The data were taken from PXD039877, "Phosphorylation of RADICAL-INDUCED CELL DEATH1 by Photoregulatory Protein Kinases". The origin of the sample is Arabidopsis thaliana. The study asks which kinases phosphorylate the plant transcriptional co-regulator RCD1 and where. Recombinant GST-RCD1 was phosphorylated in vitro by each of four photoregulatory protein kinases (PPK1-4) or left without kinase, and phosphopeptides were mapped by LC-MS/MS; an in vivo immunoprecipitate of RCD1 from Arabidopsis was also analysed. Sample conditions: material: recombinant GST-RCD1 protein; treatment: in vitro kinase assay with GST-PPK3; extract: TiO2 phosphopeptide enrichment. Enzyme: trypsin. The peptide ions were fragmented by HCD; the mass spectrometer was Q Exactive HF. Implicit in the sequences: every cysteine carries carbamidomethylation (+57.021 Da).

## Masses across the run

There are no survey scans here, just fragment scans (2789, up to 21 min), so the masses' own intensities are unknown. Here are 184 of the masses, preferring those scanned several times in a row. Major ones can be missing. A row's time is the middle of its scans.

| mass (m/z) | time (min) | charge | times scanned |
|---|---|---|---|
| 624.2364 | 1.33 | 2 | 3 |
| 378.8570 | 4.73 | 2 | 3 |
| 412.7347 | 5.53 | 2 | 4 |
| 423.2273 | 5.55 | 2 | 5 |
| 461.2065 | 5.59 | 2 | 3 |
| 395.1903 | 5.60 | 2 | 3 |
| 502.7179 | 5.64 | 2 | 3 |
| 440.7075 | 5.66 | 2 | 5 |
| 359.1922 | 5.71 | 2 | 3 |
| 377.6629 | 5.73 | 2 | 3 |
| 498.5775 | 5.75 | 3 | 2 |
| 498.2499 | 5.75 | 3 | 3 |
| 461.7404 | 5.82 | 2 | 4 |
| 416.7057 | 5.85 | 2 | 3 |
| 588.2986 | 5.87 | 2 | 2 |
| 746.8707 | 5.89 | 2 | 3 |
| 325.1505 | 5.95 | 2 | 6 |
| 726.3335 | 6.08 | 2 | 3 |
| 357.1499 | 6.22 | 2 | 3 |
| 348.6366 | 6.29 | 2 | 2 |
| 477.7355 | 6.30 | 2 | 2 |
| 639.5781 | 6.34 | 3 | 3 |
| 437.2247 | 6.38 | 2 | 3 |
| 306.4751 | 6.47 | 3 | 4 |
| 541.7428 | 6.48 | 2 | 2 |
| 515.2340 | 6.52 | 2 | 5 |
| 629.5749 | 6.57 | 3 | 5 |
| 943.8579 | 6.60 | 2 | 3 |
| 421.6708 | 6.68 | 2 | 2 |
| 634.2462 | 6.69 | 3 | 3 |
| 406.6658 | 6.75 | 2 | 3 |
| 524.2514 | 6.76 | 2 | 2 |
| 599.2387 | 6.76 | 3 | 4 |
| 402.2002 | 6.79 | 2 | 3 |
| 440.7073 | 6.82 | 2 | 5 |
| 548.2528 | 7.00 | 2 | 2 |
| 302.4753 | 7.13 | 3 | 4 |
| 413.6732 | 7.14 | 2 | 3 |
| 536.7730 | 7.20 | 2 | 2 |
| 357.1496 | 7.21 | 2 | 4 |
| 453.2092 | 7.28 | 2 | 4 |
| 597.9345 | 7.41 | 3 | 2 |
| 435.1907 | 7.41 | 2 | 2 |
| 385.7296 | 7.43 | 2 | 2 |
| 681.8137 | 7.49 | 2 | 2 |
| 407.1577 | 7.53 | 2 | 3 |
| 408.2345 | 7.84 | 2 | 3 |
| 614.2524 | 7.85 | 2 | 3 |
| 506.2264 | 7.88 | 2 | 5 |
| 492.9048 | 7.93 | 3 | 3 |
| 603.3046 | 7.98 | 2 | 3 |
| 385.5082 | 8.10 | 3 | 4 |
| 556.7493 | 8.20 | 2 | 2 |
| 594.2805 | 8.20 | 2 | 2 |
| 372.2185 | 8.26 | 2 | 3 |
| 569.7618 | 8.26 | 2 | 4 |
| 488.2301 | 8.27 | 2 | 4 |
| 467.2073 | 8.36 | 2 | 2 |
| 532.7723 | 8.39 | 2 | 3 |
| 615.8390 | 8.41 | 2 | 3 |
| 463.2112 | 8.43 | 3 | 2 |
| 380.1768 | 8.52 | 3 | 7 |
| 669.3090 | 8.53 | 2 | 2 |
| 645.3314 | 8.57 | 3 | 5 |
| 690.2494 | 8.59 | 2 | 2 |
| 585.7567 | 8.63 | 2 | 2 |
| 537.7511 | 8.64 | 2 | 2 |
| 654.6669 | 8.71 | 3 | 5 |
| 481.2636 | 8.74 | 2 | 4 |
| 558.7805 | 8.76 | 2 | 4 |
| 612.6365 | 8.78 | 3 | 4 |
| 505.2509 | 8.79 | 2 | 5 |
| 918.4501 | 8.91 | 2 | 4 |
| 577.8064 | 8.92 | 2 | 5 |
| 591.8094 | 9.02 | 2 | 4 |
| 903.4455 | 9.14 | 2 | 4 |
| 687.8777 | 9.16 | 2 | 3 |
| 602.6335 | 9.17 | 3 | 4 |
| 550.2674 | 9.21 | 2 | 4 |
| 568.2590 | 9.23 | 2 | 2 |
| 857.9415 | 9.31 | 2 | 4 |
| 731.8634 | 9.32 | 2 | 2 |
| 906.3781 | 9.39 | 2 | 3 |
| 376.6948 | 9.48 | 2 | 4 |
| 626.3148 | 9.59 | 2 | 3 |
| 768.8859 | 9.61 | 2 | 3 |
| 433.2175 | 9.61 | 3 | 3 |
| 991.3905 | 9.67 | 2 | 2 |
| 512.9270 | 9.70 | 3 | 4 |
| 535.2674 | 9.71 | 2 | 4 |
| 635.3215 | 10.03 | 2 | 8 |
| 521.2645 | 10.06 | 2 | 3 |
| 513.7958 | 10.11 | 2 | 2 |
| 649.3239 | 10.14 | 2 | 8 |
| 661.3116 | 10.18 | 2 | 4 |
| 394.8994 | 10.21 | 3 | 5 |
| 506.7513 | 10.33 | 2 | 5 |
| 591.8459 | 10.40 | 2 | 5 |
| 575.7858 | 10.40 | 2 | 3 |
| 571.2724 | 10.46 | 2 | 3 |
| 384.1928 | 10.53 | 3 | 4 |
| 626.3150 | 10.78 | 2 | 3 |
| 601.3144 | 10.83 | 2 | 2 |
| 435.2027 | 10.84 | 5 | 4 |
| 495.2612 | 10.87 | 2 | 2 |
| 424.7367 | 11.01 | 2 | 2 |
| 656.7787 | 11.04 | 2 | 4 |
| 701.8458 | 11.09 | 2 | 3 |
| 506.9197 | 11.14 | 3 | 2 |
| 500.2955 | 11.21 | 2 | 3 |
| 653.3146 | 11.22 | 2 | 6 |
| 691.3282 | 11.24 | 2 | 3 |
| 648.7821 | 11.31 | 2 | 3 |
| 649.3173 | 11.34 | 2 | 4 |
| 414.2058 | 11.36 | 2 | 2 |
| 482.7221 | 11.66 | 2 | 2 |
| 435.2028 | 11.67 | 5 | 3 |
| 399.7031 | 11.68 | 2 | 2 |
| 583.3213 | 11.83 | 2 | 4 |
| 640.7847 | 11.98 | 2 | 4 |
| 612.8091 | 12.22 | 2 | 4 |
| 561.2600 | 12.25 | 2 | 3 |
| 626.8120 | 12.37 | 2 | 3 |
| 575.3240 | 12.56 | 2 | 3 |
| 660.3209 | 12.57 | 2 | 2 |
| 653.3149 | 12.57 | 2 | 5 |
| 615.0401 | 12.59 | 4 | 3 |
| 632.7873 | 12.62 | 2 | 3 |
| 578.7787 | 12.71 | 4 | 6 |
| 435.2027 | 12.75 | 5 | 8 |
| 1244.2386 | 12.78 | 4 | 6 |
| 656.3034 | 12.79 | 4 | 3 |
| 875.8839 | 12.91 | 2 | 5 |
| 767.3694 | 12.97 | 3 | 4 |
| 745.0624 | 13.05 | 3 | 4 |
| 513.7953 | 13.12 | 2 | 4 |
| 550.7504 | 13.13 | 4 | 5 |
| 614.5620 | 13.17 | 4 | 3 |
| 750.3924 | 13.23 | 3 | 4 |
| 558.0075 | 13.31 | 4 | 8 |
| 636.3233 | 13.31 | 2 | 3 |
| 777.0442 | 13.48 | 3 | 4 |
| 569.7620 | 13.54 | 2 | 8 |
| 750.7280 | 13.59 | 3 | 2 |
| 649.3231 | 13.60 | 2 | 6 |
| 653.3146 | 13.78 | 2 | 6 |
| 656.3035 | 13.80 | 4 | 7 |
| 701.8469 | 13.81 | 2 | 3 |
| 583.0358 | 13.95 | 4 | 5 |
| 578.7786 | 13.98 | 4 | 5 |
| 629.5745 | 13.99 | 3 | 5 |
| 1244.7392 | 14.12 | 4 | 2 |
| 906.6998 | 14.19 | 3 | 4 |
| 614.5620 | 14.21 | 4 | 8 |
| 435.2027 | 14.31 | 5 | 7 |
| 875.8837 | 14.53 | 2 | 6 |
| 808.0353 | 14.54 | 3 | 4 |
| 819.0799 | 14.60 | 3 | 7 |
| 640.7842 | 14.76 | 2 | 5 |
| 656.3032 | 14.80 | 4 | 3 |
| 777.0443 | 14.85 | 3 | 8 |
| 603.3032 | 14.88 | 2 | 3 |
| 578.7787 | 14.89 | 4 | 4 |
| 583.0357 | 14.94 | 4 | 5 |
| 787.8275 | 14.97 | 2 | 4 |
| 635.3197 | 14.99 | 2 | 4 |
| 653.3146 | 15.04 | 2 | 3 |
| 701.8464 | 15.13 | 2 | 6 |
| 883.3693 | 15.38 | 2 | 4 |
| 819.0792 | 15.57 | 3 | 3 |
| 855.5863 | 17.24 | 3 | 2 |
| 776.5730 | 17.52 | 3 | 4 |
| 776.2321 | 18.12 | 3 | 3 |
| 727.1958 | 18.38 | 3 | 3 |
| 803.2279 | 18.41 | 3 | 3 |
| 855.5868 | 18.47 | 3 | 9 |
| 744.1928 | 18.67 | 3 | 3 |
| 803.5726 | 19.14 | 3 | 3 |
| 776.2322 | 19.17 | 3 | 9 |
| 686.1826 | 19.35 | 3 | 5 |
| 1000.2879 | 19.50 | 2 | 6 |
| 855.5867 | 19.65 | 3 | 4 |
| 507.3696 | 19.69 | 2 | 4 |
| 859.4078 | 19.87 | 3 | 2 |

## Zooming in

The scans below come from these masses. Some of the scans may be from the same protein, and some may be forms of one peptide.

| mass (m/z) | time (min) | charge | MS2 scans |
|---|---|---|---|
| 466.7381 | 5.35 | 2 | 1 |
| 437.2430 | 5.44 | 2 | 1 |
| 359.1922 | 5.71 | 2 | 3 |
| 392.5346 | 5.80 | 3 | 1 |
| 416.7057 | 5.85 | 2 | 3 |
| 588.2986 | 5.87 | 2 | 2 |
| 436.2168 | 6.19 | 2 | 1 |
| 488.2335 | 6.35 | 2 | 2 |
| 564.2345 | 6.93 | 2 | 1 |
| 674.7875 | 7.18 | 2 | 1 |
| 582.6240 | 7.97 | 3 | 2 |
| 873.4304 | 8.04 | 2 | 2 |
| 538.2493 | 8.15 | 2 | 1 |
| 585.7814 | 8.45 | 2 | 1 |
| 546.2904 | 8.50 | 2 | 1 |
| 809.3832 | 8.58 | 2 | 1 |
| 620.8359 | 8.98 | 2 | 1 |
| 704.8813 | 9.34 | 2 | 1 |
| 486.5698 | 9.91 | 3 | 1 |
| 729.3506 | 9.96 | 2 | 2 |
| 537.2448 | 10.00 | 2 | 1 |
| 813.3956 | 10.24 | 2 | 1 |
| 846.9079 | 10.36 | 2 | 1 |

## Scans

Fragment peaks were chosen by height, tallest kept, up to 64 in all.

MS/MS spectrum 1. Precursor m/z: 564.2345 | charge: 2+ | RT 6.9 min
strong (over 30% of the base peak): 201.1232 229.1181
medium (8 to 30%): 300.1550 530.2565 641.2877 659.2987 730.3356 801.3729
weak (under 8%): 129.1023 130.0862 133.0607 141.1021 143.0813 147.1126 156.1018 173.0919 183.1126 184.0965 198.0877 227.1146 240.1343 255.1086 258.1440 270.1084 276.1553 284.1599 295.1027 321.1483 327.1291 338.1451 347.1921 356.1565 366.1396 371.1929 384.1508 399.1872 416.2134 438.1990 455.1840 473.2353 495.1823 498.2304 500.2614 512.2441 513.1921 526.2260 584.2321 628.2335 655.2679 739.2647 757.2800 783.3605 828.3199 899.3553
Call: DIAAEGGS[Phospho]AEK
ID confidence: near certain, 98%
Matched peaks: 147.1126 y1 | 276.1553 y2 | 347.1921 y3 | 628.2335 y6 | 757.2800 y7 | 828.3199 y8 | 899.3553 y9 | 229.1181 b2 | 300.1550 b3 | 371.1929 b4 | 129.1023 y1-H2O | 130.0862 y1-NH3 | 258.1440 y2-H2O | 416.2134 y4-H3PO4 | 473.2353 y5-H3PO4 | 530.2565 y6-H3PO4 | 659.2987 y7-H3PO4 | 739.2647 y7-H2O | 730.3356 y8-H3PO4 | 801.3729 y9-H3PO4 | 201.1232 a2 | 143.0813 internal-AA

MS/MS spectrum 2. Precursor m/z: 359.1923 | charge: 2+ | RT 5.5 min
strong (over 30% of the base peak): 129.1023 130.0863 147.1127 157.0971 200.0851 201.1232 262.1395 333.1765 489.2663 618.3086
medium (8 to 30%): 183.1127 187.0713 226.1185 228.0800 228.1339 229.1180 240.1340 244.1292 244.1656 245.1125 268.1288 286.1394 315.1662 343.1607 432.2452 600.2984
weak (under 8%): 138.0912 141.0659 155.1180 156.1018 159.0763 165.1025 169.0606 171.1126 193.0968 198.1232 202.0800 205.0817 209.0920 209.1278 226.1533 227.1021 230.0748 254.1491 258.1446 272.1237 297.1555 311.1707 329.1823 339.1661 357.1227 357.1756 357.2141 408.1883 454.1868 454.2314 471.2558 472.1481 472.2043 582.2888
Call: VEGVADK
ID confidence: near certain, 98%
Matched peaks: 147.1127 y1 | 262.1395 y2 | 333.1765 y3 | 432.2452 y4 | 489.2663 y5 | 618.3086 y6 | 229.1180 b2 | 286.1394 b3 | 129.1023 y1-H2O | 130.0863 y1-NH3 | 244.1292 y2-H2O | 245.1125 y2-NH3 | 315.1662 y3-H2O | 471.2558 y5-H2O | 600.2984 y6-H2O | 268.1288 b3-H2O | 201.1232 a2 | 258.1446 a3 | 157.0971 internal-GV | 159.0763 internal-EG-CO | 169.0606 internal-EG-H2O | 171.1126 internal-VA | 187.0713 internal-EG | 228.1339 internal-GVA | 343.1607 internal-GVAD | 357.1756 internal-EGVA

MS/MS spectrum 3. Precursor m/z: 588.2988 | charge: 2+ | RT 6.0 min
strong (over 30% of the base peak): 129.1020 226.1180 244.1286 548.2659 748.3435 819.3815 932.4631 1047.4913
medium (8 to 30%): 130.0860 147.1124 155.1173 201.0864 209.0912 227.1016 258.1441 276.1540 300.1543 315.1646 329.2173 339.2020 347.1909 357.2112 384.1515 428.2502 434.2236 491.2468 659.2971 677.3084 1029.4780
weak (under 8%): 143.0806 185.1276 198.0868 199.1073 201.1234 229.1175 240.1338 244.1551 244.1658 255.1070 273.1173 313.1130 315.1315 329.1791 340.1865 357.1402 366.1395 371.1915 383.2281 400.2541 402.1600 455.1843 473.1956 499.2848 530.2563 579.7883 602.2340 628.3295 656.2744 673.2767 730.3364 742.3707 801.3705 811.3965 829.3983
Relative to scan 1, this peptide measures about 48.13 Da heavier. Shared peaks include scan 1's y1, y2 and y3.
Call: KDIAAEGGSAEK
ID confidence: near certain, 99%
Matched peaks: 147.1124 y1 | 276.1540 y2 | 347.1909 y3 | 434.2236 y4 | 491.2468 y5 | 548.2659 y6 | 677.3084 y7 | 748.3435 y8 | 819.3815 y9 | 932.4631 y10 | 1047.4913 y11 | 244.1286 b2 | 357.2112 b3 | 428.2502 b4 | 499.2848 b5 | 628.3295 b6 | 742.3707 b8 | 829.3983 b9 | 1029.4780 b11 | 129.1020 y1-H2O | 130.0860 y1-NH3 | 258.1441 y2-H2O | 329.1791 y3-H2O | 530.2563 y6-H2O | 659.2971 y7-H2O | 730.3364 y8-H2O | 801.3705 y9-H2O | 226.1180 b2-H2O | 227.1016 b2-NH3 | 339.2020 b3-H2O | 340.1865 b3-NH3 | 811.3965 b9-H2O | 329.2173 a3 | 400.2541 a4 | 579.7883 prec-NH3 2+ | 143.0806 internal-AA | 185.1276 internal-IA | 201.0864 internal-AE | 201.1234 internal-DI-CO | 229.1175 internal-DI | 273.1173 internal-GGSA | 300.1543 internal-DIA | 315.1315 internal-AEGG | 371.1915 internal-DIAA

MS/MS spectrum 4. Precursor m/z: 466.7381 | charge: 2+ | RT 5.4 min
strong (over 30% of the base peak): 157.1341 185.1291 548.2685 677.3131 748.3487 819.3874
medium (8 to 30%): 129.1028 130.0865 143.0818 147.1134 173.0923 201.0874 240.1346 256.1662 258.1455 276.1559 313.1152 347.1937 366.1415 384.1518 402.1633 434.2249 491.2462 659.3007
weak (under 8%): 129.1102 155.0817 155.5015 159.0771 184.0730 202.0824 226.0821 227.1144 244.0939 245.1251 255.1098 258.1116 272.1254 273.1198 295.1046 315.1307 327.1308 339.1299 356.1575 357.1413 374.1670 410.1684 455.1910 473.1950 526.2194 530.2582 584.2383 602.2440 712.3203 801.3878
Compared with scan 3, this peptide measures about 243.12 Da lighter. Recurring here: scan 3's y2, y3, y4, y5, y6, y7, y8 and y9. Shifted by that mass: scan 3's b4 to 185.1291 (b2 here), b5 to 256.1662 (b3 here).
Call: IAAEGGSAEK
ID confidence: near certain, 99%
Matched peaks: 147.1134 y1 | 276.1559 y2 | 347.1937 y3 | 434.2249 y4 | 491.2462 y5 | 548.2685 y6 | 677.3131 y7 | 748.3487 y8 | 819.3874 y9 | 185.1291 b2 | 256.1662 b3 | 129.1028 y1-H2O | 130.0865 y1-NH3 | 258.1455 y2-H2O | 530.2582 y6-H2O | 659.3007 y7-H2O | 157.1341 a2 | 143.0818 internal-AA | 159.0771 internal-SA | 173.0923 internal-AE-CO | 184.0730 internal-GGS-H2O | 201.0874 internal-AE | 202.0824 internal-GGS | 226.0821 internal-EGG-H2O | 244.0939 internal-EGG | 258.1116 internal-AEG | 272.1254 internal-AAE | 273.1198 internal-GGSA | 315.1307 internal-AEGG

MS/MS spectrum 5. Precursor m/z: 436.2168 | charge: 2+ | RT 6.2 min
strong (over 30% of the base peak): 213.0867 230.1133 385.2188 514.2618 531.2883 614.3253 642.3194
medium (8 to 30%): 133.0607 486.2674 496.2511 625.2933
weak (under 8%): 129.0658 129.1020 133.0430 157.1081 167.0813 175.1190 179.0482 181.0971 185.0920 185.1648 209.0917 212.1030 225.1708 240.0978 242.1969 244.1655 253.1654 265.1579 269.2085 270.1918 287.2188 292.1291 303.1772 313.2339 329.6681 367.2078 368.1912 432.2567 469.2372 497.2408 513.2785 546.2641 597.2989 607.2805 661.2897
Call: RLDEQPN
ID confidence: near certain, 98%
Matched peaks: 133.0607 y1 | 230.1133 y2 | 270.1918 b2 | 385.2188 b3 | 514.2618 b4 | 642.3194 b5 | 212.1030 y2-H2O | 213.0867 y2-NH3 | 253.1654 b2-NH3 | 367.2078 b3-H2O | 368.1912 b3-NH3 | 496.2511 b4-H2O | 625.2933 b5-NH3 | 242.1969 a2 | 486.2674 a4 | 614.3253 a5

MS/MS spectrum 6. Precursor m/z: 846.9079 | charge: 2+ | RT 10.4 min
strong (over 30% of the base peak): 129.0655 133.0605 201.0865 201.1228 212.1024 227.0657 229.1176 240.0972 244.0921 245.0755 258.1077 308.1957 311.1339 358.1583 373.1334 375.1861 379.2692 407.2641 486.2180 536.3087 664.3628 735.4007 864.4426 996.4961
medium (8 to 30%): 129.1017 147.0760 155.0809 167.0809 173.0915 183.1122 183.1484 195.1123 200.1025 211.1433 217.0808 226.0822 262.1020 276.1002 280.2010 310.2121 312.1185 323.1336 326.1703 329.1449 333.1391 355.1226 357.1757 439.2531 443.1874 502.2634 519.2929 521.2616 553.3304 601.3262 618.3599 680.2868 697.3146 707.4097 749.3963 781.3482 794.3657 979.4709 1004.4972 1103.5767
Call: LDEQPNPPLVEQAEN
ID confidence: near certain, 99%
Matched peaks: 133.0605 y1 | 262.1020 y2 | 333.1391 y3 | 996.4961 y9 | 229.1176 b2 | 358.1583 b3 | 486.2180 b4 | 697.3146 b6 | 794.3657 b7 | 1004.4972 b9 | 1103.5767 b10 | 244.0921 y2-H2O | 245.0755 y2-NH3 | 443.1874 y4-H2O | 979.4709 y9-NH3 | 680.2868 b6-NH3 | 201.1228 a2 | 308.1957 internal-PPL | 310.2121 internal-PLV | 311.1339 internal-EQA-H2O | 329.1449 internal-EQA | 355.1226 internal-DEQ-H2O | 357.1757 internal-VEQ | 373.1334 internal-DEQ | 407.2641 internal-PPLV | 439.2531 internal-PLVE | 519.2929 internal-PNPPL | 536.3087 internal-PPLVE | 618.3599 internal-PNPPLV | 664.3628 internal-PPLVEQ

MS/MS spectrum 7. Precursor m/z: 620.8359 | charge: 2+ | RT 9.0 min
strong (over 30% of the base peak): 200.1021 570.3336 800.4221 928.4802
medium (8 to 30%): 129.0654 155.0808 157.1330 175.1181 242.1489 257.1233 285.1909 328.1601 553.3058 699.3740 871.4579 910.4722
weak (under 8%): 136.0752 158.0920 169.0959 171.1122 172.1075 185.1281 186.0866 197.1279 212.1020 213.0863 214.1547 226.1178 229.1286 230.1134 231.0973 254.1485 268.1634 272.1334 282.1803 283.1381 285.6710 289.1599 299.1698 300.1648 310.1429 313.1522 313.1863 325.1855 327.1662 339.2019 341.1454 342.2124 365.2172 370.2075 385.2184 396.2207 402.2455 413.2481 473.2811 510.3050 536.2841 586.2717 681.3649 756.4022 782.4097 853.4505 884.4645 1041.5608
Call: AGAIGATEPALNR
ID confidence: near certain, 99%
Matched peaks: 175.1181 y1 | 289.1599 y2 | 402.2455 y3 | 473.2811 y4 | 570.3336 y5 | 699.3740 y6 | 800.4221 y7 | 871.4579 y8 | 928.4802 y9 | 1041.5608 y10 | 129.0654 b2 | 200.1021 b3 | 313.1863 b4 | 370.2075 b5 | 158.0920 y1-NH3 | 272.1334 y2-NH3 | 385.2184 y3-NH3 | 553.3058 y5-NH3 | 681.3649 y6-H2O | 782.4097 y7-H2O | 853.4505 y8-H2O | 910.4722 y9-H2O | 172.1075 a3 | 285.1909 a4 | 342.2124 a5 | 157.1330 internal-AI-CO | 169.0959 internal-PA | 171.1122 internal-IG | 185.1281 internal-AI | 212.1020 internal-GAT-H2O | 213.0863 internal-TE-H2O | 230.1134 internal-GAT | 231.0973 internal-TE | 242.1489 internal-GAI | 282.1803 internal-PAL | 299.1698 internal-ALN | 396.2207 internal-PALN

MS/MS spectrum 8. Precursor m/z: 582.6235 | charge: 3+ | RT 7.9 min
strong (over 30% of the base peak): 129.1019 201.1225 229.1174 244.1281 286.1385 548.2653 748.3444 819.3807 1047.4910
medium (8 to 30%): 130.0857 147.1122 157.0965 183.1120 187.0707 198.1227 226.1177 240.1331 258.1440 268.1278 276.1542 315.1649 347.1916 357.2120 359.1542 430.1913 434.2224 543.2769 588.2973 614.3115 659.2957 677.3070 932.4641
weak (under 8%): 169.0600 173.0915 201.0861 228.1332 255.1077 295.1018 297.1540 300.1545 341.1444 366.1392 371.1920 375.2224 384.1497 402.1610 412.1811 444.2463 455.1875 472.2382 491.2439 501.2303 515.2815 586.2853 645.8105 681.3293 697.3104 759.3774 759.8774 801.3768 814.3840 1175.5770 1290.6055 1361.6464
Against scan 3, this peptide measures about 570.27 Da heavier. Shared peaks include that scan's y4, y5, y6, y7, y8, y9, y10 and y11. Moved by the same mass: scan 3's b2 to 814.3840 (b8 here).
Call: VEGVADKDIAAEGGSAEK
ID confidence: near certain, 99%
Matched peaks: 147.1122 y1 | 276.1542 y2 | 347.1916 y3 | 434.2224 y4 | 491.2439 y5 | 548.2653 y6 | 677.3070 y7 | 748.3444 y8 | 819.3807 y9 | 932.4641 y10 | 1047.4910 y11 | 1175.5770 y12 | 588.2973 y12 2+ | 1290.6055 y13 | 645.8105 y13 2+ | 1361.6464 y14 | 681.3293 y14 2+ | 759.3774 y16 2+ | 229.1174 b2 | 286.1385 b3 | 814.3840 b8 | 129.1019 y1-H2O | 130.0857 y1-NH3 | 659.2957 y7-H2O | 801.3768 y9-H2O | 268.1278 b3-H2O | 201.1225 a2 | 258.1440 a3 | 157.0965 internal-GV | 169.0600 internal-EG-H2O | 173.0915 internal-AE-CO | 187.0707 internal-EG | 201.0861 internal-AE | 228.1332 internal-GVA | 244.1281 internal-DK | 300.1545 internal-DIA | 315.1649 internal-ADK | 357.2120 internal-KDI | 359.1542 internal-DKD | 371.1920 internal-DIAA | 430.1913 internal-ADKD | 472.2382 internal-DKDI | 759.8774 y16 2+ 13C

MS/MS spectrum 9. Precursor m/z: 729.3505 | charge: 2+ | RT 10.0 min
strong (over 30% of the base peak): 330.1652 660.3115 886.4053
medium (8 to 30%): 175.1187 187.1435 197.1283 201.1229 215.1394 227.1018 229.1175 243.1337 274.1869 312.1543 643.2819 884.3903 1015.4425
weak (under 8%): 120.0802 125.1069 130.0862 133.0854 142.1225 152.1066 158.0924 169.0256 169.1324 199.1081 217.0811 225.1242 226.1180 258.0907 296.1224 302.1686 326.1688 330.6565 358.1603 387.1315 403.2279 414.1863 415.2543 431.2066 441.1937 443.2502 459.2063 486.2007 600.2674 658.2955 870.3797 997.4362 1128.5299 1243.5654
Call: LTDLEPEPCEVR
ID confidence: near certain, 99%
Matched peaks: 175.1187 y1 | 274.1869 y2 | 403.2279 y3 | 660.3115 y5 | 886.4053 y7 | 1015.4425 y8 | 1128.5299 y9 | 1243.5654 y10 | 215.1394 b2 | 330.1652 b3 | 443.2502 b4 | 158.0924 y1-NH3 | 643.2819 y5-NH3 | 997.4362 y8-H2O | 197.1283 b2-H2O | 312.1543 b3-H2O | 187.1435 a2 | 302.1686 a3 | 415.2543 a4 | 199.1081 internal-EP-CO | 201.1229 internal-DL-CO | 217.0811 internal-TD | 225.1242 internal-LE-H2O | 227.1018 internal-EP | 229.1175 internal-DL | 243.1337 internal-LE | 258.0907 internal-PC | 358.1603 internal-DLE | 387.1315 internal-EPC | 459.2063 internal-TDLE | 486.2007 internal-PCEV

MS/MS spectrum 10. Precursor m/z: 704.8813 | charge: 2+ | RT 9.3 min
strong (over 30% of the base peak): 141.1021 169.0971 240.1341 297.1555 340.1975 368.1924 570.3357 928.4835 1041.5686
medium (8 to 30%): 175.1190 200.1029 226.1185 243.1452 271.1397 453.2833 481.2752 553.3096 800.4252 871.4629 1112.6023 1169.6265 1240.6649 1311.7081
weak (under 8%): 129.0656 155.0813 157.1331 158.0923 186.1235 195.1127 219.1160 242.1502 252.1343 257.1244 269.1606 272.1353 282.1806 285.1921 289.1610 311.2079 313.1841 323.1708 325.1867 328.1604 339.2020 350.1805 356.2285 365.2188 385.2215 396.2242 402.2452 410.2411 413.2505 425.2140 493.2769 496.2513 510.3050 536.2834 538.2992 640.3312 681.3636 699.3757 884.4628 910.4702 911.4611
Compared with scan 7, this peptide measures about 168.09 Da heavier. The peaks in common include that scan's y2, y3, y5, y6, y7, y8, y9 and y10. Moved by the same mass: that scan's b2 to 297.1555 (b4 here), b3 to 368.1924 (b5 here), b4 to 481.2752 (b6 here), b5 to 538.2992 (b7 here).
Call: PAAGAIGATEPALNR
ID confidence: near certain, 99%
Matched peaks: 175.1190 y1 | 289.1610 y2 | 402.2452 y3 | 570.3357 y5 | 699.3757 y6 | 800.4252 y7 | 871.4629 y8 | 928.4835 y9 | 1041.5686 y10 | 1112.6023 y11 | 1169.6265 y12 | 1240.6649 y13 | 1311.7081 y14 | 169.0971 b2 | 240.1341 b3 | 297.1555 b4 | 368.1924 b5 | 481.2752 b6 | 538.2992 b7 | 158.0923 y1-NH3 | 272.1353 y2-NH3 | 385.2215 y3-NH3 | 553.3096 y5-NH3 | 681.3636 y6-H2O | 910.4702 y9-H2O | 911.4611 y9-NH3 | 350.1805 b5-H2O | 141.1021 a2 | 269.1606 a4 | 340.1975 a5 | 453.2833 a6 | 510.3050 a7 | 129.0656 internal-AG | 200.1029 internal-AAG | 242.1502 internal-GAI | 271.1397 internal-AAGA | 282.1806 internal-PAL | 313.1841 internal-AGAI | 396.2242 internal-PALN

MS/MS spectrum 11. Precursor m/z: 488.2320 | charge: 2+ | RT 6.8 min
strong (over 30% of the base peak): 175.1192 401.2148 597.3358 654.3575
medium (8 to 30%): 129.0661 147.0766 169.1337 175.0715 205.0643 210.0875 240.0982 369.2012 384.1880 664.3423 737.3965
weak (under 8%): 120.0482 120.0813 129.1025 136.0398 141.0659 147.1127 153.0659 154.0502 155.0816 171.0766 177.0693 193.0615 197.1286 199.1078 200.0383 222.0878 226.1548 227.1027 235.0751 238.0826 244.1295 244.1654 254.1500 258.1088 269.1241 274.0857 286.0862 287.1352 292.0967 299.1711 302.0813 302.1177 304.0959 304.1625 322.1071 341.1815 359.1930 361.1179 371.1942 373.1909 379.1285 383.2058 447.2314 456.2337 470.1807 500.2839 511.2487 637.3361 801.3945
Call: SSM[Oxidation]GPVPER
ID confidence: near certain, 99%
Matched peaks: 175.1192 y1 | 304.1625 y2 | 401.2148 y3 | 500.2839 y4 | 597.3358 y5 | 299.1711 y5 2+ | 654.3575 y6 | 801.3945 y7 | 175.0715 b2 | 322.1071 b3 | 379.1285 b4 | 287.1352 y2-NH3 | 383.2058 y3-H2O | 384.1880 y3-NH3 | 637.3361 y6-NH3 | 737.3965 y7-CH4SO | 258.1088 b3-CH4SO | 304.0959 b3-H2O | 361.1179 b4-H2O | 511.2487 b6-CH4SO | 147.0766 a2 | 456.2337 prec-CH4SO 2+ | 155.0816 internal-GP | 169.1337 internal-PV-CO | 177.0693 internal-M[Oxidation]G-CO | 197.1286 internal-PV | 199.1078 internal-PE-CO | 205.0643 internal-M[Oxidation]G | 227.1027 internal-PE | 235.0751 internal-SM[Oxidation] | 254.1500 internal-GPV | 274.0857 internal-SM[Oxidation]G-H2O | 292.0967 internal-SM[Oxidation]G | 302.1177 internal-M[Oxidation]GP

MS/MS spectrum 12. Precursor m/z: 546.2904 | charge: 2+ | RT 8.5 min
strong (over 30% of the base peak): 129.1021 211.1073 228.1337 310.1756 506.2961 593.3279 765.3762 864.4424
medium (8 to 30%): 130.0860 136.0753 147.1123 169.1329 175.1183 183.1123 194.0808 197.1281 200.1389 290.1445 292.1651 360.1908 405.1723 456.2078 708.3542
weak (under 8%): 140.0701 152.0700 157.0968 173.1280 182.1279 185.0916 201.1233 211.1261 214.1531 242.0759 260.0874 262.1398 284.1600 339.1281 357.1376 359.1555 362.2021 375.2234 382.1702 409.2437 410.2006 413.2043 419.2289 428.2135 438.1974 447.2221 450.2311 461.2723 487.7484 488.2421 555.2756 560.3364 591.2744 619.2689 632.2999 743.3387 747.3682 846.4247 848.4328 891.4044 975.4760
Call: VQVGN[Deamidated]SPVYK
ID confidence: near certain, 99%
Matched peaks: 147.1123 y1 | 310.1756 y2 | 409.2437 y3 | 506.2961 y4 | 593.3279 y5 | 708.3542 y6 | 765.3762 y7 | 864.4424 y8 | 228.1337 b2 | 129.1021 y1-H2O | 130.0860 y1-NH3 | 292.1651 y2-H2O | 747.3682 y7-H2O | 975.4760 y9-NH3 | 487.7484 y9-H2O 2+ | 488.2421 y9-NH3 2+ | 211.1073 b2-NH3 | 200.1389 a2 | 157.0968 internal-VG | 169.1329 internal-PV-CO | 185.0916 internal-SP | 197.1281 internal-PV | 242.0759 internal-GN[Deamidated]S-H2O | 260.0874 internal-GN[Deamidated]S | 284.1600 internal-SPV | 357.1376 internal-GN[Deamidated]SP | 359.1555 internal-VGN[Deamidated]S | 360.1908 internal-PVY | 447.2221 internal-SPVY | 136.0753 imm. Y

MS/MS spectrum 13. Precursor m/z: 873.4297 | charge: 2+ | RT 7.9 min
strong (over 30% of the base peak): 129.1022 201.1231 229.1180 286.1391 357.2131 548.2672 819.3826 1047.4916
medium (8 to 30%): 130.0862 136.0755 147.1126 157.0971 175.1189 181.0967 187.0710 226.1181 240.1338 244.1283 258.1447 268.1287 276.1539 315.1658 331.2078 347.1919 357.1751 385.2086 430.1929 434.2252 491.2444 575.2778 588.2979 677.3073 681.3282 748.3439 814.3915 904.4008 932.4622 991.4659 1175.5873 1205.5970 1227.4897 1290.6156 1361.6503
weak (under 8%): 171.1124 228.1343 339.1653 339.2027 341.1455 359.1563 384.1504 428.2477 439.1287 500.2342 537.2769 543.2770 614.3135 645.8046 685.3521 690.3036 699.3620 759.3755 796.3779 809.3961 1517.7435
The same neutral mass as scan 8, in a different charge state and at about the same time. Recurring here: that scan's y11, y12, y12 2+, y13, y13 2+, y14, y14 2+ and y16 2+.
Call: VEGVADKDIAAEGGSAEK
ID confidence: near certain, 99%
Matched peaks: 147.1126 y1 | 276.1539 y2 | 347.1919 y3 | 434.2252 y4 | 491.2444 y5 | 548.2672 y6 | 677.3073 y7 | 748.3439 y8 | 819.3826 y9 | 932.4622 y10 | 1047.4916 y11 | 1175.5873 y12 | 588.2979 y12 2+ | 1290.6156 y13 | 645.8046 y13 2+ | 1361.6503 y14 | 681.3282 y14 2+ | 1517.7435 y16 | 759.3755 y16 2+ | 229.1180 b2 | 286.1391 b3 | 385.2086 b4 | 699.3620 b7 | 814.3915 b8 | 129.1022 y1-H2O | 130.0862 y1-NH3 | 268.1287 b3-H2O | 796.3779 b8-H2O | 201.1231 a2 | 258.1447 a3 | 357.2131 a4 | 157.0971 internal-GV | 171.1124 internal-VA | 187.0710 internal-EG | 228.1343 internal-GVA | 244.1283 internal-DK | 315.1658 internal-ADK | 357.1751 internal-EGVA | 359.1563 internal-DKD | 428.2477 internal-KDIA | 430.1929 internal-ADKD

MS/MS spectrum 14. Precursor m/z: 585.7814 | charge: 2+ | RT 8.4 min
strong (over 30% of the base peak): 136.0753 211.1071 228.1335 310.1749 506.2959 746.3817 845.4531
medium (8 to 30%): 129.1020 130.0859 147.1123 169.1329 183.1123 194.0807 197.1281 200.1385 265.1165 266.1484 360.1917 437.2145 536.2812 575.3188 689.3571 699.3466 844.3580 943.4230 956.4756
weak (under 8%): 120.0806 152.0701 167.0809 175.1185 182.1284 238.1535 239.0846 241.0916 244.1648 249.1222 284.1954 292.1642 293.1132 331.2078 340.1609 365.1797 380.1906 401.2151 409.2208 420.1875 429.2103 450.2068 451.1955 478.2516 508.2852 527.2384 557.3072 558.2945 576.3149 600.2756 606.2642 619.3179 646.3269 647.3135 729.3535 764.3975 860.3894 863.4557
Compared with scan 12, the neutral mass is about 78.98 Da heavier. Shared peaks include scan 12's b2, y1, y2 and y4. Shifted by that mass: that scan's y7 to 844.3580, y8 to 943.4230.
Call: VQVGNS[Phospho]PVYK
ID confidence: near certain, 98%
Matched peaks: 147.1123 y1 | 310.1749 y2 | 506.2959 y4 | 844.3580 y7 | 943.4230 y8 | 228.1335 b2 | 129.1020 y1-H2O | 130.0859 y1-NH3 | 292.1642 y2-H2O | 575.3188 y5-H3PO4 | 689.3571 y6-H3PO4 | 746.3817 y7-H3PO4 | 845.4531 y8-H3PO4 | 527.2384 y9-H2O 2+ | 211.1071 b2-NH3 | 200.1385 a2 | 169.1329 internal-PV-CO | 197.1281 internal-PV | 360.1917 internal-PVY | 136.0753 imm. Y

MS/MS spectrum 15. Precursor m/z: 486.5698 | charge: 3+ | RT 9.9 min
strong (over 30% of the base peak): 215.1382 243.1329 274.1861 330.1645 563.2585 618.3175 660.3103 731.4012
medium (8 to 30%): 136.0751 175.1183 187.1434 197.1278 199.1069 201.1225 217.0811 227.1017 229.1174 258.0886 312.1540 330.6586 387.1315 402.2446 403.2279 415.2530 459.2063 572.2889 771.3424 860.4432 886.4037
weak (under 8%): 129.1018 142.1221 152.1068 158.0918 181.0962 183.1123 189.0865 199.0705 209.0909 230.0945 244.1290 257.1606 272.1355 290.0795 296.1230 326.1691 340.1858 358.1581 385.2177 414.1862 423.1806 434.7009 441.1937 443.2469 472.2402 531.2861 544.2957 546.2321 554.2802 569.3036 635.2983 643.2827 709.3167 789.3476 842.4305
The same neutral mass as scan 9, at another charge and at about the same time. The peaks in common include that scan's b2, b3, b4, y1, y2, y3, y5 and y7.
Call: LTDLEPEPCEVR
ID confidence: near certain, 99%
Matched peaks: 175.1183 y1 | 274.1861 y2 | 403.2279 y3 | 563.2585 y4 | 660.3103 y5 | 330.6586 y5 2+ | 789.3476 y6 | 886.4037 y7 | 215.1382 b2 | 330.1645 b3 | 443.2469 b4 | 572.2889 b5 | 158.0918 y1-NH3 | 257.1606 y2-NH3 | 385.2177 y3-H2O | 546.2321 y4-NH3 | 643.2827 y5-NH3 | 771.3424 y6-H2O | 434.7009 y7-H2O 2+ | 197.1278 b2-H2O | 312.1540 b3-H2O | 554.2802 b5-H2O | 187.1434 a2 | 415.2530 a4 | 544.2957 a5 | 189.0865 internal-TD-CO | 199.0705 internal-TD-H2O | 199.1069 internal-EP-CO | 201.1225 internal-DL-CO | 209.0909 internal-EP-H2O | 217.0811 internal-TD | 227.1017 internal-EP | 229.1174 internal-DL | 230.0945 internal-PC-CO | 243.1329 internal-LE | 258.0886 internal-PC | 290.0795 internal-CE | 340.1858 internal-LEP | 358.1581 internal-DLE | 387.1315 internal-EPC | 459.2063 internal-TDLE

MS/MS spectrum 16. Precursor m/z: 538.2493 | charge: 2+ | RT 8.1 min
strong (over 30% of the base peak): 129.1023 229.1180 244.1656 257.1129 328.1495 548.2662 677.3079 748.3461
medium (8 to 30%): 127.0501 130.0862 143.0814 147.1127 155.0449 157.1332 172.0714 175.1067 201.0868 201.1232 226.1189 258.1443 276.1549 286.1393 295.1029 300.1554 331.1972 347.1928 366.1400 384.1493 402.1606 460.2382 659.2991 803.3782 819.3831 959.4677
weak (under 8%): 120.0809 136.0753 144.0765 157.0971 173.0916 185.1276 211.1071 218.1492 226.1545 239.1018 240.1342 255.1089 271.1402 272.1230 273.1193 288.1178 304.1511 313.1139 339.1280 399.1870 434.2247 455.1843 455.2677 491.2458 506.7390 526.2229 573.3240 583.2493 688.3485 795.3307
Against scan 1, the neutral mass is about 51.97 Da lighter. The peaks in common include that scan's y1, y2 and y3.
Call: [Formyl]-DIAAEGGSAEK
ID confidence: very likely, 90%
Matched peaks: 147.1127 y1 | 276.1549 y2 | 347.1928 y3 | 434.2247 y4 | 491.2458 y5 | 548.2662 y6 | 677.3079 y7 | 748.3461 y8 | 819.3831 y9 | 257.1129 b2 | 328.1495 b3 | 399.1870 b4 | 129.1023 y1-H2O | 130.0862 y1-NH3 | 258.1443 y2-H2O | 659.2991 y7-H2O | 239.1018 b2-H2O | 229.1180 a2 | 300.1554 a3 | 143.0814 internal-AA | 157.1332 internal-IA-CO | 173.0916 internal-AE-CO | 185.1276 internal-IA | 201.0868 internal-AE | 272.1230 internal-AAE | 273.1193 internal-GGSA | 288.1178 internal-SAE

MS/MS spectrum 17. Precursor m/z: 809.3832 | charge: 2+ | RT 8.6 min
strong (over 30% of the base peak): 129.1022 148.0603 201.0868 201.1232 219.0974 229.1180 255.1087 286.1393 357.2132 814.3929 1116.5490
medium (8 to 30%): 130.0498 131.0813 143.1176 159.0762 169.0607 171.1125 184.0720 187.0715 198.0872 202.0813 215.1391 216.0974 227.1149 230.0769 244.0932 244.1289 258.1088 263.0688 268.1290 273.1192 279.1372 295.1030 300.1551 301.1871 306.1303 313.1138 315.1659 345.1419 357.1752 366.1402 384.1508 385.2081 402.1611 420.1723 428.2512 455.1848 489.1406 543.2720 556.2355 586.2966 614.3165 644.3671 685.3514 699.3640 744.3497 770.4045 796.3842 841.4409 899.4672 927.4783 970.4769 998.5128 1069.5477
Compared with scan 13, the neutral mass is about 128.09 Da lighter. Shared peaks include scan 13's b2, b3, b4, b7 and b8. Shifted by that mass: that scan's y2 to 148.0603 (y1 here), y3 to 219.0974 (y2 here), y4 to 306.1303 (y3 here), y6 to 420.1723 (y5 here).
Call: VEGVADKDIAAEGGSAE
ID confidence: near certain, 99%
Matched peaks: 148.0603 y1 | 219.0974 y2 | 306.1303 y3 | 420.1723 y5 | 229.1180 b2 | 286.1393 b3 | 385.2081 b4 | 699.3640 b7 | 814.3929 b8 | 927.4783 b9 | 998.5128 b10 | 1069.5477 b11 | 130.0498 y1-H2O | 201.0868 y2-H2O | 345.1419 y4-H2O | 402.1611 y5-H2O | 268.1290 b3-H2O | 796.3842 b8-H2O | 201.1232 a2 | 357.2132 a4 | 131.0813 internal-SA-CO | 143.1176 internal-VA-CO | 159.0762 internal-SA | 169.0607 internal-EG-H2O | 171.1125 internal-VA | 184.0720 internal-GGS-H2O | 187.0715 internal-EG | 198.0872 internal-GSA-H2O | 202.0813 internal-GGS | 216.0974 internal-GSA | 244.0932 internal-EGG | 244.1289 internal-DK | 258.1088 internal-AEG | 273.1192 internal-GGSA | 300.1551 internal-DIA | 315.1659 internal-ADK | 357.1752 internal-EGVA | 428.2512 internal-KDIA

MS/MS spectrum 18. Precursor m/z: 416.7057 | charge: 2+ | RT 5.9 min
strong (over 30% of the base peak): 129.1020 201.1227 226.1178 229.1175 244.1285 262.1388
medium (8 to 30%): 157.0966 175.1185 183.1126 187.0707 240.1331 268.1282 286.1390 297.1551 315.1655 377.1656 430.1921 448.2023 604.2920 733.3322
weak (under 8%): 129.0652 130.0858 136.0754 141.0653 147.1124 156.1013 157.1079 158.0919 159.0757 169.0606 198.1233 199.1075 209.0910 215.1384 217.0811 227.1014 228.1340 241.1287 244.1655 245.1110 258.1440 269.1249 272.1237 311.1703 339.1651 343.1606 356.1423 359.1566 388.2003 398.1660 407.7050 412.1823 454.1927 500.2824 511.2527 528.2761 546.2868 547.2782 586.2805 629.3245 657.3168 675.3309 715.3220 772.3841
Compared with scan 2, this peptide measures about 115.03 Da heavier. The peaks in common include scan 2's b2 and b3. Shifted by that mass: scan 2's y1 to 262.1388 (y2 here), y2 to 377.1656 (y3 here), y3 to 448.2023 (y4 here), y5 to 604.2920 (y6 here), y6 to 733.3322 (y7 here).
Call: VEGVADKD
ID confidence: near certain, 99%
Matched peaks: 262.1388 y2 | 377.1656 y3 | 448.2023 y4 | 604.2920 y6 | 733.3322 y7 | 229.1175 b2 | 286.1390 b3 | 244.1285 y2-H2O | 245.1110 y2-NH3 | 359.1566 y3-H2O | 430.1921 y4-H2O | 586.2805 y6-H2O | 715.3220 y7-H2O | 268.1282 b3-H2O | 201.1227 a2 | 258.1440 a3 | 129.1020 internal-GV-CO | 157.0966 internal-GV | 159.0757 internal-EG-CO | 169.0606 internal-EG-H2O | 187.0707 internal-EG | 228.1340 internal-GVA | 315.1655 internal-ADK | 343.1606 internal-GVAD

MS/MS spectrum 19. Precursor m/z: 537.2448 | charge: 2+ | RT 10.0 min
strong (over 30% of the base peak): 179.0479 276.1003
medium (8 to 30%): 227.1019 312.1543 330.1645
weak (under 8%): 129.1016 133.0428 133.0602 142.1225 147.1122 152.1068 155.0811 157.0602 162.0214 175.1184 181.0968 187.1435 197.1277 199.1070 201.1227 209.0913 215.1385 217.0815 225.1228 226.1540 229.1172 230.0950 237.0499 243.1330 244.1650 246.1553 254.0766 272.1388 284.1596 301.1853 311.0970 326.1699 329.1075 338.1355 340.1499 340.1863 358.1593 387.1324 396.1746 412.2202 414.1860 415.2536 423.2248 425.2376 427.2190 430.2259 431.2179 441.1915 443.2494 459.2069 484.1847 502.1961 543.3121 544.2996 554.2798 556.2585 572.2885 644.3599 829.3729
Compared with scan 9, the neutral mass is about 384.21 Da lighter. Shared peaks include scan 9's b2, b3 and b4. Moved by the same mass: scan 9's y5 to 276.1003 (y2 here), y7 to 502.1961 (y4 here).
Call: LTDLEPEPC
ID confidence: near certain, 99%
Matched peaks: 179.0479 y1 | 276.1003 y2 | 502.1961 y4 | 215.1385 b2 | 330.1645 b3 | 443.2494 b4 | 572.2885 b5 | 387.1324 y3-H2O | 484.1847 y4-H2O | 197.1277 b2-H2O | 312.1543 b3-H2O | 425.2376 b4-H2O | 554.2798 b5-H2O | 187.1435 a2 | 415.2536 a4 | 544.2996 a5 | 199.1070 internal-EP-CO | 201.1227 internal-DL-CO | 209.0913 internal-EP-H2O | 217.0815 internal-TD | 225.1228 internal-LE-H2O | 227.1019 internal-EP | 229.1172 internal-DL | 243.1330 internal-LE | 340.1499 internal-DLE-H2O | 340.1863 internal-LEP | 358.1593 internal-DLE | 459.2069 internal-TDLE | 133.0428 imm. C(cam)

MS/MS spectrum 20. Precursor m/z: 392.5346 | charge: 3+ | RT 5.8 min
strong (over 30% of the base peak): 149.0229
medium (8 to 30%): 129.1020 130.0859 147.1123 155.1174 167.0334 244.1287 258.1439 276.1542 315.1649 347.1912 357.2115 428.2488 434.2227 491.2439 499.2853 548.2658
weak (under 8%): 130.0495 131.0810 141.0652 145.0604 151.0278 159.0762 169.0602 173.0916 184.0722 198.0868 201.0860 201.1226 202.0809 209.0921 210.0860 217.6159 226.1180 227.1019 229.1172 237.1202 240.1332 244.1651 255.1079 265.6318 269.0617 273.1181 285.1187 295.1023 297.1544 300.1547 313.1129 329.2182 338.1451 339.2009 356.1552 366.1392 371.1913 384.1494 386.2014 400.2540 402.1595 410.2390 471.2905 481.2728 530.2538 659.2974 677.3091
The same neutral mass as scan 3, in a different charge state and at about the same time. Recurring here: scan 3's b5, y1, y2, y3, y4, y5, y6 and y7.
Call: KDIAAEGGSAEK
ID confidence: near certain, 99%
Matched peaks: 147.1123 y1 | 276.1542 y2 | 347.1912 y3 | 434.2227 y4 | 217.6159 y4 2+ | 491.2439 y5 | 548.2658 y6 | 677.3091 y7 | 244.1287 b2 | 357.2115 b3 | 428.2488 b4 | 499.2853 b5 | 129.1020 y1-H2O | 130.0859 y1-NH3 | 258.1439 y2-H2O | 237.1202 y5-H2O 2+ | 530.2538 y6-H2O | 265.6318 y6-H2O 2+ | 659.2974 y7-H2O | 226.1180 b2-H2O | 227.1019 b2-NH3 | 339.2009 b3-H2O | 410.2390 b4-H2O | 481.2728 b5-H2O | 329.2182 a3 | 400.2540 a4 | 471.2905 a5 | 131.0810 internal-SA-CO | 141.0652 internal-SA-H2O | 145.0604 internal-GS | 159.0762 internal-SA | 173.0916 internal-AE-CO | 184.0722 internal-GGS-H2O | 201.0860 internal-AE | 201.1226 internal-DI-CO | 202.0809 internal-GGS | 229.1172 internal-DI | 273.1181 internal-GGSA | 300.1547 internal-DIA | 371.1913 internal-DIAA

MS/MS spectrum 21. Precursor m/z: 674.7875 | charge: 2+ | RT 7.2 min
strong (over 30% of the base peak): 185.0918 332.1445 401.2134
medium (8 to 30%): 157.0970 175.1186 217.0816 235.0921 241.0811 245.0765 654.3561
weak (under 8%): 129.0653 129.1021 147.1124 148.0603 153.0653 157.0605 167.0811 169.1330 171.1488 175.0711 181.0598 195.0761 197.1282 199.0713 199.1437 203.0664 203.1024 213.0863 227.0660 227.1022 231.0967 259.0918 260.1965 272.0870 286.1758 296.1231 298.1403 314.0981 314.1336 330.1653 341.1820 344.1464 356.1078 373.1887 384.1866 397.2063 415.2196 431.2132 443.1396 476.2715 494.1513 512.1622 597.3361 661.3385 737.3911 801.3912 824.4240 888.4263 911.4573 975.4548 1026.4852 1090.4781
Against scan 11, the neutral mass is about 373.11 Da heavier. Shared peaks include scan 11's y1, y3, y5, y6 and y7.
Call: EEDSSM[Oxidation]GPVPER
ID confidence: near certain, 99%
Matched peaks: 175.1186 y1 | 401.2134 y3 | 597.3361 y5 | 654.3561 y6 | 801.3912 y7 | 888.4263 y8 | 975.4548 y9 | 1090.4781 y10 | 259.0918 b2 | 384.1866 y3-NH3 | 737.3911 y7-CH4SO | 824.4240 y8-CH4SO | 911.4573 y9-CH4SO | 1026.4852 y10-CH4SO | 241.0811 b2-H2O | 356.1078 b3-H2O | 443.1396 b4-H2O | 231.0967 a2

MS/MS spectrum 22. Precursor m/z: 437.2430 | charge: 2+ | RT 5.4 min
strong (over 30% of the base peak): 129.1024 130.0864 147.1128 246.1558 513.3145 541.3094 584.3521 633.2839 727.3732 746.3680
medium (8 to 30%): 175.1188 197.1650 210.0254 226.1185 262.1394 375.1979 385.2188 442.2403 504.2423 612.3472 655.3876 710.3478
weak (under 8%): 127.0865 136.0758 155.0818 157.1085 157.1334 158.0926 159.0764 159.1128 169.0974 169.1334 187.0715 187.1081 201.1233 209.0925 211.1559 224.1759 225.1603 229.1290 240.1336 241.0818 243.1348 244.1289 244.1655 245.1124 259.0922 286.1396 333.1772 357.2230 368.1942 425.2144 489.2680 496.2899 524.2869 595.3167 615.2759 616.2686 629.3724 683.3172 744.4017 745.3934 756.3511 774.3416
Compared with scan 2, this peptide measures about 156.10 Da heavier. Shared peaks include that scan's y1, y2, y3 and y5. Moved by the same mass: that scan's b2 to 385.2188 (b3 here), b3 to 442.2403 (b4 here).
Call: RVEGVADK
ID confidence: near certain, 99%
Matched peaks: 147.1128 y1 | 262.1394 y2 | 333.1772 y3 | 489.2680 y5 | 385.2188 b3 | 442.2403 b4 | 541.3094 b5 | 612.3472 b6 | 727.3732 b7 | 129.1024 y1-H2O | 130.0864 y1-NH3 | 244.1289 y2-H2O | 245.1124 y2-NH3 | 368.1942 b3-NH3 | 425.2144 b4-NH3 | 524.2869 b5-NH3 | 595.3167 b6-NH3 | 710.3478 b7-NH3 | 357.2230 a3 | 513.3145 a5 | 584.3521 a6 | 286.1396 internal-VEG

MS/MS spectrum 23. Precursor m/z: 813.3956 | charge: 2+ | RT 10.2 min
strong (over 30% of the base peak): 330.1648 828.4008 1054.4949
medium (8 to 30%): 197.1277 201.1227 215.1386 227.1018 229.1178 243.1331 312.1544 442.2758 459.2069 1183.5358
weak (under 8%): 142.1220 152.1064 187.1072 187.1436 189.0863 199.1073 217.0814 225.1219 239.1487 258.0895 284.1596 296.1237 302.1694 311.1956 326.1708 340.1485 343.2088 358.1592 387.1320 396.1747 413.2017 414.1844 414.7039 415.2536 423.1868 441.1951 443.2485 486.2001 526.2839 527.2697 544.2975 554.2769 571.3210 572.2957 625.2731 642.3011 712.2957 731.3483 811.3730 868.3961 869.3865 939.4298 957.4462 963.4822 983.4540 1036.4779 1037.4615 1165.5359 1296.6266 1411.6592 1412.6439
Against scan 15, the neutral mass is about 168.09 Da heavier. Recurring here: that scan's b2, b3, b4 and b5. Shifted by that mass: that scan's y1 to 343.2088 (y3 here), y2 to 442.2758 (y4 here), y3 to 571.3210 (y5 here), y4 to 731.3483 (y6 here), y5 to 828.4008 (y7 here).
Call: LTDLEPEPCEVRPA
ID confidence: near certain, 99%
Matched peaks: 187.1072 y2 | 343.2088 y3 | 442.2758 y4 | 571.3210 y5 | 731.3483 y6 | 828.4008 y7 | 414.7039 y7 2+ | 957.4462 y8 | 1054.4949 y9 | 1183.5358 y10 | 1296.6266 y11 | 1411.6592 y12 | 215.1386 b2 | 330.1648 b3 | 443.2485 b4 | 572.2957 b5 | 811.3730 y7-NH3 | 939.4298 y8-H2O | 1036.4779 y9-H2O | 1165.5359 y10-H2O | 197.1277 b2-H2O | 312.1544 b3-H2O | 554.2769 b5-H2O | 1037.4615 b9-H2O | 187.1436 a2 | 302.1694 a3 | 415.2536 a4 | 544.2975 a5 | 189.0863 internal-TD-CO | 199.1073 internal-EP-CO | 201.1227 internal-DL-CO | 217.0814 internal-TD | 225.1219 internal-LE-H2O | 227.1018 internal-EP | 229.1178 internal-DL | 243.1331 internal-LE | 258.0895 internal-PC | 340.1485 internal-DLE-H2O | 358.1592 internal-DLE | 387.1320 internal-EPC | 459.2069 internal-TDLE | 486.2001 internal-PCEV | 642.3011 internal-PCEVR | 712.2957 internal-PEPCEV

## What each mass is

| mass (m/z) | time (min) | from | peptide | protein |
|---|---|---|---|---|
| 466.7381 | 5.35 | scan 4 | IAAEGGSAEK | non-specific serine/threonine protein kinase (A0A384KXE3) |
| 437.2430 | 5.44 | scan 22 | RVEGVADK | non-specific serine/threonine protein kinase (A0A384KXE3) |
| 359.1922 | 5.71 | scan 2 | VEGVADK | non-specific serine/threonine protein kinase (A0A384KXE3) |
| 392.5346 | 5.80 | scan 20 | KDIAAEGGSAEK | non-specific serine/threonine protein kinase (A0A384KXE3) |
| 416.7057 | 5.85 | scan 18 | VEGVADKD | non-specific serine/threonine protein kinase (A0A384KXE3) |
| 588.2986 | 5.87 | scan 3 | KDIAAEGGSAEK | non-specific serine/threonine protein kinase (A0A384KXE3) |
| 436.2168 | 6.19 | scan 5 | RLDEQPN | non-specific serine/threonine protein kinase (A0A384KXE3) |
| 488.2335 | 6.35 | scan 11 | SSM[Oxidation]GPVPER | non-specific serine/threonine protein kinase (A0A384KXE3) |
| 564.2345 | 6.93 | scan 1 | DIAAEGGS[Phospho]AEK | non-specific serine/threonine protein kinase (A0A384KXE3) |
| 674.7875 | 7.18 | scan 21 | EEDSSM[Oxidation]GPVPER | non-specific serine/threonine protein kinase (A0A384KXE3) |
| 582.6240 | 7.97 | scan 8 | VEGVADKDIAAEGGSAEK | non-specific serine/threonine protein kinase (A0A384KXE3) |
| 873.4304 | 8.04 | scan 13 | VEGVADKDIAAEGGSAEK | non-specific serine/threonine protein kinase (A0A384KXE3) |
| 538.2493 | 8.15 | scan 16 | [Formyl]-DIAAEGGSAEK | non-specific serine/threonine protein kinase (A0A384KXE3) |
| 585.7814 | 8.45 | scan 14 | VQVGNS[Phospho]PVYK | non-specific serine/threonine protein kinase (A0A384KXE3) |
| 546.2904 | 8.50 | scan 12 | VQVGN[Deamidated]SPVYK | non-specific serine/threonine protein kinase (A0A384KXE3) |
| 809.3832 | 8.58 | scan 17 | VEGVADKDIAAEGGSAE | non-specific serine/threonine protein kinase (A0A384KXE3) |
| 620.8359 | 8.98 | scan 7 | AGAIGATEPALNR | non-specific serine/threonine protein kinase (A0A384KXE3) |
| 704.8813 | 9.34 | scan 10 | PAAGAIGATEPALNR | non-specific serine/threonine protein kinase (A0A384KXE3) |
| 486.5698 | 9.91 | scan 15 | LTDLEPEPCEVR | non-specific serine/threonine protein kinase (A0A384KXE3) |
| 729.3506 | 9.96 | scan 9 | LTDLEPEPCEVR | non-specific serine/threonine protein kinase (A0A384KXE3) |
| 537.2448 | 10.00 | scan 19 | LTDLEPEPC | non-specific serine/threonine protein kinase (A0A384KXE3) |
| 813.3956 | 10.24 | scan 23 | LTDLEPEPCEVRPA | non-specific serine/threonine protein kinase (A0A384KXE3) |
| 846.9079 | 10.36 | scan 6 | LDEQPNPPLVEQAEN | non-specific serine/threonine protein kinase (A0A384KXE3) |

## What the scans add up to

- Scans 1, 2, 3, 4, 5, 6, 7, 8, 9, 10, 11, 12, 13, 14, 15, 16, 17, 18, 19, 20, 21, 22 and 23: 18 peptides of non-specific serine/threonine protein kinase (AXX17_At3g03350, A0A384KXE3). These scans cover residues 13-28, 71-115 and 120-141 of its 701 residues.